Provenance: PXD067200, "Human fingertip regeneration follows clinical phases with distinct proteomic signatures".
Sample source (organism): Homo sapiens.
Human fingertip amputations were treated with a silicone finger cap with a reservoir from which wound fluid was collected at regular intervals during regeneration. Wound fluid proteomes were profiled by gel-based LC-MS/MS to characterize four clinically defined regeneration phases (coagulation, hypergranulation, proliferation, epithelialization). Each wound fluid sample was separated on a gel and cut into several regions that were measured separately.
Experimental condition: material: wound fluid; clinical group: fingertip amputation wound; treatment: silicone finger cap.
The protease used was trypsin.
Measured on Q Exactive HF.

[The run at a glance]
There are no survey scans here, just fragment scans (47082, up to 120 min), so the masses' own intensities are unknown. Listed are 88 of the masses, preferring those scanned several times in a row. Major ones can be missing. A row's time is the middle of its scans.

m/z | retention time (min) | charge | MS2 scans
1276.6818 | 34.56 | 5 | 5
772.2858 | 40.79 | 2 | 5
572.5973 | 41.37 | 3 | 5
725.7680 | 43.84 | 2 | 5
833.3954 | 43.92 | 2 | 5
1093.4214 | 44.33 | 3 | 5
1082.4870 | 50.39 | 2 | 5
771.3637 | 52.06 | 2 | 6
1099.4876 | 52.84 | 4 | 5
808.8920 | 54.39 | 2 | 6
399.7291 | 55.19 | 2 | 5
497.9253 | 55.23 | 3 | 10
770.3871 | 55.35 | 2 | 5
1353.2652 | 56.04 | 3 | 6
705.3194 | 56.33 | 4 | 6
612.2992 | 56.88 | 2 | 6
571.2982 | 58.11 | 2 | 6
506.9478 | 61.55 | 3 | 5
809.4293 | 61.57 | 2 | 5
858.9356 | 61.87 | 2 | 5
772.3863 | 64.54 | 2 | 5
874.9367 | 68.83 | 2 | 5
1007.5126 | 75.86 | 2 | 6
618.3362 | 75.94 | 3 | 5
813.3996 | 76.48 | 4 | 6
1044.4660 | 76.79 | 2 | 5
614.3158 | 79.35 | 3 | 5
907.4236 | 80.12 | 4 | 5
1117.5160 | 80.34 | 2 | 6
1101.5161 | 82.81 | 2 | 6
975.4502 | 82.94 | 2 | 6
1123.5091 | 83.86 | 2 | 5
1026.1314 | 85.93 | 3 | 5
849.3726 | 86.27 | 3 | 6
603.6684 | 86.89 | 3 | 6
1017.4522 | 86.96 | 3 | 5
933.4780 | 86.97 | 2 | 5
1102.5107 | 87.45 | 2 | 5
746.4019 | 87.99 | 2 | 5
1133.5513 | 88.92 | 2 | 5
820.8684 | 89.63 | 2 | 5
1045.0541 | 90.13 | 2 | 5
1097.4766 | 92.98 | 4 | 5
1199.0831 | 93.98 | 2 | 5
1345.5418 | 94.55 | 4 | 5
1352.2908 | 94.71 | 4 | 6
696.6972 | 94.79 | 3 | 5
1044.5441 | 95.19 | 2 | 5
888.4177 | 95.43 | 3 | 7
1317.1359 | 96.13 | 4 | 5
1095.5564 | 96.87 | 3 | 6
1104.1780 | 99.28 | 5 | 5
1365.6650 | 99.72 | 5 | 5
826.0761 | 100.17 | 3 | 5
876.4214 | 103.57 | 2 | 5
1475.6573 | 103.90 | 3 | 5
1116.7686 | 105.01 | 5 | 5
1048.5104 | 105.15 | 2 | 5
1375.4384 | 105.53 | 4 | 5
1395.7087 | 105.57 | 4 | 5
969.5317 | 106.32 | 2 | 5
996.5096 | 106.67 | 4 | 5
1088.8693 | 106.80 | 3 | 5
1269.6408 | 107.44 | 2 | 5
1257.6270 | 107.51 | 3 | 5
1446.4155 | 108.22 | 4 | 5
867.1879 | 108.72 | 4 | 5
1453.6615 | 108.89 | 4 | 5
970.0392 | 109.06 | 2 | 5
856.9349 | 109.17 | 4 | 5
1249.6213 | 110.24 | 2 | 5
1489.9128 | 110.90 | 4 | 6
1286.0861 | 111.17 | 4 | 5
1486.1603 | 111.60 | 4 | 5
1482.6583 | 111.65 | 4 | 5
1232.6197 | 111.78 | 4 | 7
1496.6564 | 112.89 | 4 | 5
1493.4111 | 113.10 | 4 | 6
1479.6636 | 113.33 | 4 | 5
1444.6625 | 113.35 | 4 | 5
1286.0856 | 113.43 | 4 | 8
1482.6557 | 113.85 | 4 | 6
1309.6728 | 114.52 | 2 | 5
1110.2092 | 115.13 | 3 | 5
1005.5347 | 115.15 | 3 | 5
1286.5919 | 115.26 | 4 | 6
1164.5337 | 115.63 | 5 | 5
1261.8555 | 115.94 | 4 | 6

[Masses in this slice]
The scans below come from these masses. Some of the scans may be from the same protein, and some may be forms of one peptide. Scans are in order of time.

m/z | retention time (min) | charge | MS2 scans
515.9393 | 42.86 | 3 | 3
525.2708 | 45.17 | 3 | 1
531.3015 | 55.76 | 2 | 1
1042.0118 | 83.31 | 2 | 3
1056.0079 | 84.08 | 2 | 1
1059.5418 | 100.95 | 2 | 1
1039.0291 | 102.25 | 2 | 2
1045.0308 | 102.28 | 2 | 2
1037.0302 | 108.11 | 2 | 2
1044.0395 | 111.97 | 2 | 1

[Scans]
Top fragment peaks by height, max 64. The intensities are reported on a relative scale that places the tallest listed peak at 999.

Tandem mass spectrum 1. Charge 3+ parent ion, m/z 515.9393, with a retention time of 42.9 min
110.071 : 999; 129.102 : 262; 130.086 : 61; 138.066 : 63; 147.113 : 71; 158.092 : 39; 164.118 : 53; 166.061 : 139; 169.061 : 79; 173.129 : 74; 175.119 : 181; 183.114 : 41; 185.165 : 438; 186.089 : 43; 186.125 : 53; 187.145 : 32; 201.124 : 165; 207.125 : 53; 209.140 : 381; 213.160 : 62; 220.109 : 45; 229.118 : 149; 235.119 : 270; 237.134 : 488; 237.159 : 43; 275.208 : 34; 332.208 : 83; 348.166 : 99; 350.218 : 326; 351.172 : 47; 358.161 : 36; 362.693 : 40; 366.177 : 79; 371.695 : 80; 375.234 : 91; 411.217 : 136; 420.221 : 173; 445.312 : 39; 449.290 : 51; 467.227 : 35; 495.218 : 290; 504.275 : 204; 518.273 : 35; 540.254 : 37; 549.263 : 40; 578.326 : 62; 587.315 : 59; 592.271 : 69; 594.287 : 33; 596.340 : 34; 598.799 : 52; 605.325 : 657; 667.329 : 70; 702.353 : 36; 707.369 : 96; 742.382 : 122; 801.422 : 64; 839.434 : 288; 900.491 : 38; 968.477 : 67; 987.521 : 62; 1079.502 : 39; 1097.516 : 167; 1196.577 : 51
Proposed sequence: LVHVEEPHTETVR, near certain, 99%
Source protein: Alpha-2-macroglobulin (A2M, P01023)
Ion assignments: 110.07 (imm H), 158.09 (y1-NH3+), 173.13 (internal TV-CO), 175.12 (y1+), 183.11 (internal TV-H2O), 185.17 (a2+), 201.12 (internal TV), 207.13 (internal PH-CO), 209.14 (internal VH-CO), 213.16 (b2+), 229.12 (internal VE), 235.12 (internal PH), 237.13 (internal VH), 332.21 (b3-H2O+), 348.17 (internal HVE-H2O), 350.22 (b3+), 358.16 (internal VEE), 362.69 (y6-H2O++), 366.18 (internal HVE), 371.70 (y6++), 375.23 (y3+), 411.22 (y7-H2O++), 420.22 (y7++), 449.29 (b4+), 495.22 (internal HVEE), 504.28 (y4+), 540.25 (y9-H2O++), 549.26 (y9++), 578.33 (b5+), 587.32 (y5-H2O+), 598.80 (y10++), 605.33 (y5+), 667.33 (y11++), 707.37 (b6+), 742.38 (y6+), 839.43 (y7+), 968.48 (y8+), 1079.50 (y9-H2O+), 1097.52 (y9+), 1196.58 (y10+)

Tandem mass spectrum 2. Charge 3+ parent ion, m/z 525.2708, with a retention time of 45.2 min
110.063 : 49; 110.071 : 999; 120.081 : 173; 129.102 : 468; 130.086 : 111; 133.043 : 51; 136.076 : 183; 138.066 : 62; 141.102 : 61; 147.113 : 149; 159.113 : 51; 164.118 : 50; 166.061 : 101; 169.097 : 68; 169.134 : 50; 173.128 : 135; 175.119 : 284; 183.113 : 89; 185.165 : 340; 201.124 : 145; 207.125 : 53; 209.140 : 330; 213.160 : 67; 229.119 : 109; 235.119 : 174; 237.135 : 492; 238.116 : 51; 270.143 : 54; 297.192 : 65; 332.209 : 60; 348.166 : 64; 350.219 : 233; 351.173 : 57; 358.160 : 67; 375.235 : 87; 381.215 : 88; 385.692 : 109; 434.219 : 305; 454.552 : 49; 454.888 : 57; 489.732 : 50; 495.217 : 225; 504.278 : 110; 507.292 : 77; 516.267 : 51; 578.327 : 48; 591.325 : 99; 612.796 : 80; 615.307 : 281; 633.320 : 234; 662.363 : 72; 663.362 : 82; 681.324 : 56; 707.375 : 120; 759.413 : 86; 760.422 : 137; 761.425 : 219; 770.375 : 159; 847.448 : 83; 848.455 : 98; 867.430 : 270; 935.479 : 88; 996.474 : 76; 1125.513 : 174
Relative to scan 1, the neutral mass is about 27.99 Da heavier. The peaks in common include scan 1's b2+, b3+, b5+, b6+, y1+, y3+ and y4+. Moved by the same mass, divided by the ion's charge: scan 1's y5+ to 633.32, y6+ to 770.38, y6++ to 385.69, y7+ to 867.43, y7++ to 434.22.
Proposed sequence: LVHVEEPHT[+27.9949]ETVR, very likely, 90%
Source protein: Alpha-2-macroglobulin (A2M, P01023)
Ion assignments: 110.07 (imm H), 173.13 (internal TV-CO), 175.12 (y1+), 183.11 (internal TV-H2O), 185.17 (a2+), 201.12 (internal TV), 207.13 (internal PH-CO), 209.14 (internal VH-CO), 213.16 (b2+), 229.12 (internal VE), 235.12 (internal PH), 237.14 (internal VH), 332.21 (b3-H2O+), 350.22 (b3+), 358.16 (internal VEE), 375.24 (y3+), 385.69 (y6++), 434.22 (y7++), 454.55 (y11+++), 454.89 (y11+++ M+1), 489.73 (y8-H2O++), 495.22 (internal HVEE), 504.28 (y4+), 578.33 (b5+), 612.80 (y10++), 615.31 (y5-H2O+), 633.32 (y5+), 681.32 (y11++), 707.38 (b6+), 770.38 (y6+), 867.43 (y7+), 996.47 (y8+), 1125.51 (y9+)

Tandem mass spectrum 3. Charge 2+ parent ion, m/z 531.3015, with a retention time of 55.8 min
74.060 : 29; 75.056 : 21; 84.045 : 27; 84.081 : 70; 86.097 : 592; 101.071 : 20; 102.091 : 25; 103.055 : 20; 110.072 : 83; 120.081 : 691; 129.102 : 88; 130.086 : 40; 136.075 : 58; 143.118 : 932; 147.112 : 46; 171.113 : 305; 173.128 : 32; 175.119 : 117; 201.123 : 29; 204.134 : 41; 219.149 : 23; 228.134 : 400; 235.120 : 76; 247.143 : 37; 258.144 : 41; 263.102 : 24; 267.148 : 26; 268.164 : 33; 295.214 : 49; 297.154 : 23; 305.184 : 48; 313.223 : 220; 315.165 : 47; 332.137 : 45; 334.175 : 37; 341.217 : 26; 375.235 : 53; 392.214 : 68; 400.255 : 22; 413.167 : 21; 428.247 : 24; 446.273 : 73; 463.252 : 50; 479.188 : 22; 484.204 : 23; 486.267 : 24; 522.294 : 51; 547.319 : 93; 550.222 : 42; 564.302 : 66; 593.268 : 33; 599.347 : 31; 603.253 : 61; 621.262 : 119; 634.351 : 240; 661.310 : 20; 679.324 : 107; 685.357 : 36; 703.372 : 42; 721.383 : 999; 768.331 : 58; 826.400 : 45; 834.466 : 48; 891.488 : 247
Proposed sequence: GLGISSTASLR, near certain, 99%
Source protein: Alpha-2-macroglobulin (A2M, P01023) (or a close relative)
Ion assignments: 74.06 (imm T), 86.10 (imm L/I), 143.12 (a2+), 171.11 (b2+), 173.13 (internal IS-CO), 175.12 (y1+), 201.12 (internal IS), 228.13 (b3+), 258.14 (internal GIS), 313.22 (a4+), 341.22 (b4+), 375.24 (y3+), 400.26 (a5+), 428.25 (b5+), 446.27 (y4+), 522.29 (precursor-H2O++), 547.32 (y5+), 634.35 (y6+), 703.37 (y7-H2O+), 721.38 (y7+), 834.47 (y8+), 891.49 (y9+)

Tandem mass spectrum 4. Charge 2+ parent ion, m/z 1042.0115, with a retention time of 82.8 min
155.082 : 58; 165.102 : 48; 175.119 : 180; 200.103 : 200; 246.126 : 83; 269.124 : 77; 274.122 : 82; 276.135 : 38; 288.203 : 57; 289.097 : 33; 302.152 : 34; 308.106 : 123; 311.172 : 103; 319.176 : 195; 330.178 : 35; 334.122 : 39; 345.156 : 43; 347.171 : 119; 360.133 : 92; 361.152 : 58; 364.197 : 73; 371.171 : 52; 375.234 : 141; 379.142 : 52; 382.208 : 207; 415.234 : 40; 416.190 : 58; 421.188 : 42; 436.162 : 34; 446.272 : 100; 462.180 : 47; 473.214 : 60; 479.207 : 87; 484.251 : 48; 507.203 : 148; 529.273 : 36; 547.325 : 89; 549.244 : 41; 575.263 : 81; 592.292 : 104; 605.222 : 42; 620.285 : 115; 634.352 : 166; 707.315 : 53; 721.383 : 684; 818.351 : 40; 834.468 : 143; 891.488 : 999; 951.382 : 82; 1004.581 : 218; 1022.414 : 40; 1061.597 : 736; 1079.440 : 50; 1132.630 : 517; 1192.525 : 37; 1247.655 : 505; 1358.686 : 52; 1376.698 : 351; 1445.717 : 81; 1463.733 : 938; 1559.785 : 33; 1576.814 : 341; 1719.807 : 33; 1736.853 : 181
Against scan 3, the neutral mass is about 1021.42 Da heavier. The peaks in common include that scan's y1+, y3+, y4+, y5+, y6+, y7+, y8+ and y9+. Shifted by that mass: scan 3's b2+ to 1192.53 (b12+ here).
Proposed sequence: AGAFC[+57.0215]LSEDAGLGISSTASLR, near certain, 99%
Source protein: Alpha-2-macroglobulin (A2M, P01023) (or a close relative)
Ion assignments: 175.12 (y1+), 200.10 (b3+), 246.13 (internal C[+57.0215]L-CO), 274.12 (internal C[+57.0215]L), 276.14 (internal GAF), 288.20 (y2+), 308.11 (internal FC[+57.0215]), 319.18 (a4+), 347.17 (b4+), 361.15 (internal C[+57.0215]LS), 375.23 (y3+), 379.14 (internal AFC[+57.0215]), 421.19 (internal FC[+57.0215]L), 436.16 (internal GAFC[+57.0215]), 446.27 (y4+), 479.21 (a5+), 507.20 (b5+), 547.33 (y5+), 592.29 (a6+), 620.29 (b6+), 634.35 (y6+), 707.32 (b7+), 721.38 (y7+), 818.35 (b8-H2O+), 834.47 (y8+), 891.49 (y9+), 951.38 (b9+), 1004.58 (y10+), 1022.41 (b10+), 1061.60 (y11+), 1079.44 (b11+), 1132.63 (y12+), 1192.53 (b12+), 1247.66 (y13+), 1358.69 (y14-H2O+), 1376.70 (y14+), 1445.72 (y15-H2O+), 1463.73 (y15+), 1559.79 (y16-NH3+), 1576.81 (y16+), 1719.81 (y17-NH3+), 1736.85 (y17+)

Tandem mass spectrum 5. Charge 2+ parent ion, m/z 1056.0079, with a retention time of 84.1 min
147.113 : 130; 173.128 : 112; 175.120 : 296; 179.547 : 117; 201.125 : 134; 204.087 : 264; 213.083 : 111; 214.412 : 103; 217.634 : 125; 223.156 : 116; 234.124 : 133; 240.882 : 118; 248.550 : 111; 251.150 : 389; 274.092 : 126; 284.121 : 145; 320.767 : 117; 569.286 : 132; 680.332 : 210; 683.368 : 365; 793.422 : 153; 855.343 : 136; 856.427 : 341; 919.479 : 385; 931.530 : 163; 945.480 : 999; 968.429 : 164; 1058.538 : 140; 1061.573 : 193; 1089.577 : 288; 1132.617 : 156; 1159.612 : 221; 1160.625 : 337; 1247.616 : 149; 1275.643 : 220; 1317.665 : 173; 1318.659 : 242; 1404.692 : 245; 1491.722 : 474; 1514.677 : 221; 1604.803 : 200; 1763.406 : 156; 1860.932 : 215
Proposed sequence: AGAFC[+57.0215]LSEDAGLGISSTAS[+27.9949]LR, long shot, 10%; AGAFC[+57.0215]LSEDAGLGIS[+27.9949]STASLR, long shot, 10%; AGAFC[+57.0215]LSEDAGLGISS[+27.9949]TASLR, long shot, 10%; AGAFC[+57.0215]LSEDAGLGISST[+27.9949]ASLR, long shot, 5%; something unlisted, likely, 65%
These differ only in where the modification sits.
Source protein: Alpha-2-macroglobulin (A2M, P01023) (or a close relative), if the peptide is right
Ion assignments, assuming the first: 175.12 (y1+), 919.48 (y9+), 1089.58 (y11+), 1160.63 (y12+), 1275.64 (y13+), 1404.69 (y14+), 1491.72 (y15+), 1604.80 (y16+)

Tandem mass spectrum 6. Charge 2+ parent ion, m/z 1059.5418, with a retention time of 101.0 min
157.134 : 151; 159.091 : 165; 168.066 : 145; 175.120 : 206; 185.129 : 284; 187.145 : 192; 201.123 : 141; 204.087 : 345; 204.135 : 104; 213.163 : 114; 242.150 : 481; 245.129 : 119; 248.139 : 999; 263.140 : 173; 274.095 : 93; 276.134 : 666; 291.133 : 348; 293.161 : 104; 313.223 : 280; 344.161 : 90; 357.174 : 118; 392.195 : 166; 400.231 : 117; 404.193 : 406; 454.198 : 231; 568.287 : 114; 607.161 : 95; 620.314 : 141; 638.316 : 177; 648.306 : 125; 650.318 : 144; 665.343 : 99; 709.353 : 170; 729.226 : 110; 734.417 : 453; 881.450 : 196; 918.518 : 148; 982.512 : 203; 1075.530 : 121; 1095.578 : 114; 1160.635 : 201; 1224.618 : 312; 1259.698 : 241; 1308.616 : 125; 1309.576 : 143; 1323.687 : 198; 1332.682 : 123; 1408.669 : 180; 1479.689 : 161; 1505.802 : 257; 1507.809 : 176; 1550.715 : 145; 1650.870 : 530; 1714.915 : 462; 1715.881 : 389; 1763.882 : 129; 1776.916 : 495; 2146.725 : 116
Proposed sequence: [+57.0215]-AFQPFFVELTM[+15.9949]PYSVIR, likely, 75%; something unlisted, long shot, 25%
Source protein: Alpha-2-macroglobulin (A2M, P01023) (or a close relative), if the peptide is right
Ion assignments: 175.12 (y1+), 248.14 (a2+), 276.13 (b2+), 392.20 (internal PFF), 404.19 (b3+), 620.31 (a5+), 648.31 (b5+), 734.42 (y6+), 881.45 (y7+), 982.51 (y8+), 1095.58 (y9+), 1224.62 (y10+), 1259.70 (y11-CH4SO+), 1323.69 (y11+), 1714.92 (y14+)

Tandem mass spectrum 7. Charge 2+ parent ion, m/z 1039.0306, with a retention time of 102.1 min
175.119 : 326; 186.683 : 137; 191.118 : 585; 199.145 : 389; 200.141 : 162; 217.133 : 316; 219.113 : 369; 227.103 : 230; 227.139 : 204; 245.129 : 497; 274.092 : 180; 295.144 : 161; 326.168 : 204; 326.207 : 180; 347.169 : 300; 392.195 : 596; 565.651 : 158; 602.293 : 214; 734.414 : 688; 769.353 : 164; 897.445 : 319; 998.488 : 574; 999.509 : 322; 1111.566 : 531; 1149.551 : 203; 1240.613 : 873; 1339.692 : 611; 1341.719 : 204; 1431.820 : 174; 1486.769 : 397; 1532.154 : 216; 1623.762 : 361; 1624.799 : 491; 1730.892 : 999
Proposed sequence: AFQPFFVELTM[+31.9898]PYSVIR, very likely, 90%
Source protein: Alpha-2-macroglobulin (A2M, P01023) (or a close relative)
Ion assignments: 175.12 (y1+), 191.12 (a2+), 217.13 (internal PF-CO), 219.11 (b2+), 245.13 (internal PF), 295.14 (internal FF), 347.17 (b3+), 392.20 (internal PFF), 734.41 (y6+), 897.45 (y7+), 998.49 (y8+), 1111.57 (y9+), 1240.61 (y10+), 1339.69 (y11+), 1486.77 (y12+), 1730.89 (y14+)

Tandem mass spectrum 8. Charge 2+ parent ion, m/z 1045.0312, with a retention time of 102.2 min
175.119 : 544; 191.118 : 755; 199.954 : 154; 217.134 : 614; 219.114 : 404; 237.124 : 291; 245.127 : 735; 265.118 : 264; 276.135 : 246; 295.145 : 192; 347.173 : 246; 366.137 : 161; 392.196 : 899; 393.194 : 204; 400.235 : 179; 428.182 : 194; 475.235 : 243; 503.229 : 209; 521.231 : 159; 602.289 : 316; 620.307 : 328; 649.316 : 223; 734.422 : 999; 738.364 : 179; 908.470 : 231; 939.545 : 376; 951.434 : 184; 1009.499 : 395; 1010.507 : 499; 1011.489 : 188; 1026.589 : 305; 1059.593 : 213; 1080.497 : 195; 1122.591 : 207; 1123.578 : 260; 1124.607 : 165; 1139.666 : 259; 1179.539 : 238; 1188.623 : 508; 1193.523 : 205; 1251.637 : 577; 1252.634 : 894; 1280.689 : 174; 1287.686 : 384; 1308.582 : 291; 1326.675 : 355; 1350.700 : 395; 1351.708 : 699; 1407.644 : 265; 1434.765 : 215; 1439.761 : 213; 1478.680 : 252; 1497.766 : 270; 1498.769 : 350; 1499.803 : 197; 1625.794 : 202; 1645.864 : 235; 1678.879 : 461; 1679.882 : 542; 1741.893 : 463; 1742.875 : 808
Relative to scan 7, the neutral mass is about 12.00 Da heavier. Recurring here: that scan's b2+, b3+, y1+ and y6+. Moved by the same mass: that scan's y8+ to 1010.51, y9+ to 1123.58, y10+ to 1252.63, y11+ to 1351.71, y12+ to 1498.77.
Proposed sequence: AFQPFFVELT[+27.9949]M[+15.9949]PYSVIR, very likely, 90%
Source protein: Alpha-2-macroglobulin (A2M, P01023) (or a close relative)
Ion assignments: 175.12 (y1+), 191.12 (a2+), 219.11 (b2+), 347.17 (b3+), 392.20 (internal PFF), 620.31 (internal PFFVE), 734.42 (y6+), 738.36 (b6+), 1009.50 (y16++), 1010.51 (y8+), 1059.59 (y9-CH4SO+), 1123.58 (y9+), 1188.62 (y10-CH4SO+), 1252.63 (y10+), 1351.71 (y11+), 1434.77 (y12-CH4SO+), 1498.77 (y12+), 1742.88 (y14+)

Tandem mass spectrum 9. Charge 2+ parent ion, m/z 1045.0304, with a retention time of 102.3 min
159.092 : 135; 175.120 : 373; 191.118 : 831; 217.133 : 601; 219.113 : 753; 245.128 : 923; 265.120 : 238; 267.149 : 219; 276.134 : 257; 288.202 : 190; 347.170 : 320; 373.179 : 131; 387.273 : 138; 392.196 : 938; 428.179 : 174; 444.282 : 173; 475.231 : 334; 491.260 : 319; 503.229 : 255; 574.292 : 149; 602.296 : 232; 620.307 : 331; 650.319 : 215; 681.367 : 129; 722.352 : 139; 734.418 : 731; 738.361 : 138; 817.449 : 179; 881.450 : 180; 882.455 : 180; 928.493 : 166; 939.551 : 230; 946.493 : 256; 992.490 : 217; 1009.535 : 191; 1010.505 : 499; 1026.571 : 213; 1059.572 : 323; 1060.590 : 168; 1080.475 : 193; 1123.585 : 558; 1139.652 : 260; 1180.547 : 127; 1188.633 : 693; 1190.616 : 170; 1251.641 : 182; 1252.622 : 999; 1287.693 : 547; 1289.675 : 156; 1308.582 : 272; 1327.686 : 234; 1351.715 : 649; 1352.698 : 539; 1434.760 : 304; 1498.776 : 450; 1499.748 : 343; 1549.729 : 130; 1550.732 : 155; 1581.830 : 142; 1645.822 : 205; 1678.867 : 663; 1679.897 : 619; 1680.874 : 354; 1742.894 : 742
The same precursor as scan 8 and at about the same time. The peaks in common include scan 8's y1+, y6+, y8+, y9+, y10+, y11+, y12+ and y14+.
Proposed sequence: AFQPFFVELT[+27.9949]M[+15.9949]PYSVIR, very likely, 90%
Source protein: Alpha-2-macroglobulin (A2M, P01023) (or a close relative)
Ion assignments: 175.12 (y1+), 191.12 (a2+), 219.11 (b2+), 288.20 (y2+), 347.17 (b3+), 387.27 (y3+), 392.20 (internal PFF), 620.31 (internal PFFVE), 734.42 (y6+), 738.36 (b6+), 881.45 (y7+), 882.46 (y7+ M+1), 946.49 (y8-CH4SO+), 992.49 (y8-H2O+), 1010.51 (y8+), 1123.59 (y9+), 1188.63 (y10-CH4SO+), 1252.62 (y10+), 1287.69 (y11-CH4SO+), 1351.72 (y11+), 1434.76 (y12-CH4SO+), 1498.78 (y12+), 1581.83 (y13-CH4SO+), 1645.82 (y13+), 1742.89 (y14+)

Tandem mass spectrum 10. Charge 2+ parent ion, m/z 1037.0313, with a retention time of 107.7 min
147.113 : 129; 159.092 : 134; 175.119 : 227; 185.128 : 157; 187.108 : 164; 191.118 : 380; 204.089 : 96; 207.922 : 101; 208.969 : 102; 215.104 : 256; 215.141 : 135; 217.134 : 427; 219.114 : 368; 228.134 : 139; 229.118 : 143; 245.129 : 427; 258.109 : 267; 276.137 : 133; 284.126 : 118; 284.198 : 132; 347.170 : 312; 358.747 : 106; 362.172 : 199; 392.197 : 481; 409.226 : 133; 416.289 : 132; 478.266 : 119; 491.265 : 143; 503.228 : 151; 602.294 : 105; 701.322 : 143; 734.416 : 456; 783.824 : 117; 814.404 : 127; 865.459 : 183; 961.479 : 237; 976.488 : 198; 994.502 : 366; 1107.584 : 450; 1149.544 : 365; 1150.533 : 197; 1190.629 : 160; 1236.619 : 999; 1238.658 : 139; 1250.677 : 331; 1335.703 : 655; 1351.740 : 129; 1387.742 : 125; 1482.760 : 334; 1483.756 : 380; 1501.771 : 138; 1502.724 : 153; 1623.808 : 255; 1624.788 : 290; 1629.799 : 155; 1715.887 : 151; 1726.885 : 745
Compared with scan 9, the neutral mass is about 16.00 Da lighter. Shared peaks include that scan's b2+, b3+, y1+ and y6+. Shifted by that mass: that scan's y7+ to 865.46, y8+ to 994.50, y9+ to 1107.58, y10+ to 1236.62, y11+ to 1335.70.
Proposed sequence: AFQPFFVELT[+27.9949]MPYSVIR, very likely, 90%
Source protein: Alpha-2-macroglobulin (A2M, P01023) (or a close relative)
Ion assignments: 175.12 (y1+), 187.11 (internal SV), 191.12 (a2+), 217.13 (internal PF-CO), 219.11 (b2+), 229.12 (internal VE), 245.13 (internal PF), 347.17 (b3+), 392.20 (internal PFF), 491.27 (internal PFFV), 734.42 (y6+), 865.46 (y7+), 976.49 (y8-H2O+), 994.50 (y8+), 1107.58 (y9+), 1236.62 (y10+), 1335.70 (y11+), 1482.76 (y12+), 1483.76 (y12+ M+1), 1726.89 (y14+)

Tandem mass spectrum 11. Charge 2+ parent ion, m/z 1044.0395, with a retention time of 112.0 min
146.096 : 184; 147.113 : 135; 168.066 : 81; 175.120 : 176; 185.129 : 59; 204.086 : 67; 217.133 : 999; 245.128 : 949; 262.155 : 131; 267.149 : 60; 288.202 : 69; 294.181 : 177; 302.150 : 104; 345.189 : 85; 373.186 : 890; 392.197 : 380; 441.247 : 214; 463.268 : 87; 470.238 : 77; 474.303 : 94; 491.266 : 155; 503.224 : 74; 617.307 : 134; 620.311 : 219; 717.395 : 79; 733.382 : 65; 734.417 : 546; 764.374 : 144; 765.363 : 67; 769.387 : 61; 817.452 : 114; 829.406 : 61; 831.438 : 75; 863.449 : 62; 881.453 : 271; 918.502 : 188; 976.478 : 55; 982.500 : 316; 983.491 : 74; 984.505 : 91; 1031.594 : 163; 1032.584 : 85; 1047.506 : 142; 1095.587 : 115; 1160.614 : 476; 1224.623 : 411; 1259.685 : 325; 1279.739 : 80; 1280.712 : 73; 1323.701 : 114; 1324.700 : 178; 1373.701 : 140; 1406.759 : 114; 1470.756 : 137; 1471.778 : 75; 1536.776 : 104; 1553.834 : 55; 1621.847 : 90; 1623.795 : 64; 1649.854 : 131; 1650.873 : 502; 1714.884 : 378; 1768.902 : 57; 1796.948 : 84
Relative to scan 9, the neutral mass is about 1.98 Da lighter. Shared peaks include scan 9's y1+, y2+, y6+ and y7+.
Proposed sequence: [+26.0157]-AFQPFFVELTM[+15.9949]PYSVIR, very likely, 90%
Source protein: Alpha-2-macroglobulin (A2M, P01023) (or a close relative)
Ion assignments: 175.12 (y1+), 217.13 (a2+), 245.13 (b2+), 288.20 (y2+), 345.19 (a3+), 373.19 (b3+), 392.20 (internal PFF), 470.24 (b4+), 474.30 (y4+), 491.27 (internal PFFV), 617.31 (b5+), 620.31 (internal PFFVE), 717.40 (y6-NH3+), 734.42 (y6+), 764.37 (b6+), 817.45 (y7-CH4SO+), 863.45 (b7+), 881.45 (y7+), 918.50 (y8-CH4SO+), 982.50 (y8+), 1095.59 (y9+), 1224.62 (y10+), 1323.70 (y11+), 1324.70 (y11+ M+1), 1406.76 (y12-CH4SO+), 1470.76 (y12+), 1553.83 (y13-CH4SO+), 1714.88 (y14+)

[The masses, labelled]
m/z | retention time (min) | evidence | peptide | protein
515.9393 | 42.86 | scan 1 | LVHVEEPHTETVR | A2M
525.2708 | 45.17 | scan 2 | LVHVEEPHT[+27.9949]ETVR | A2M
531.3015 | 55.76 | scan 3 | GLGISSTASLR | A2M (or a close relative)
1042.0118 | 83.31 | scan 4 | AGAFC[+57.0215]LSEDAGLGISSTASLR | A2M (or a close relative)
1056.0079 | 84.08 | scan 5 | AGAFC[+57.0215]LSEDAGLGISSTAS[+27.9949]LR (only a guess) | A2M (or a close relative), if the peptide is right
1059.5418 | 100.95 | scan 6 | [+57.0215]-AFQPFFVELTM[+15.9949]PYSVIR (uncertain) | A2M (or a close relative), if the peptide is right
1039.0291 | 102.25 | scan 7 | AFQPFFVELTM[+31.9898]PYSVIR | A2M (or a close relative)
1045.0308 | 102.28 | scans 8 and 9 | AFQPFFVELT[+27.9949]M[+15.9949]PYSVIR | A2M (or a close relative)
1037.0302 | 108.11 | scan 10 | AFQPFFVELT[+27.9949]MPYSVIR | A2M (or a close relative)
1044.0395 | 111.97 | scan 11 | [+26.0157]-AFQPFFVELTM[+15.9949]PYSVIR | A2M (or a close relative)

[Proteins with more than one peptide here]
- Scans 1, 2, 3, 4, 7, 8, 9, 10 and 11: 4 peptides of Alpha-2-macroglobulin (A2M, P01023). These scans cover residues 720-732 and 767-804 of its 1474 residues. 3 of the peptides could also come from a close relative. Scans 5 and 6 may belong here too.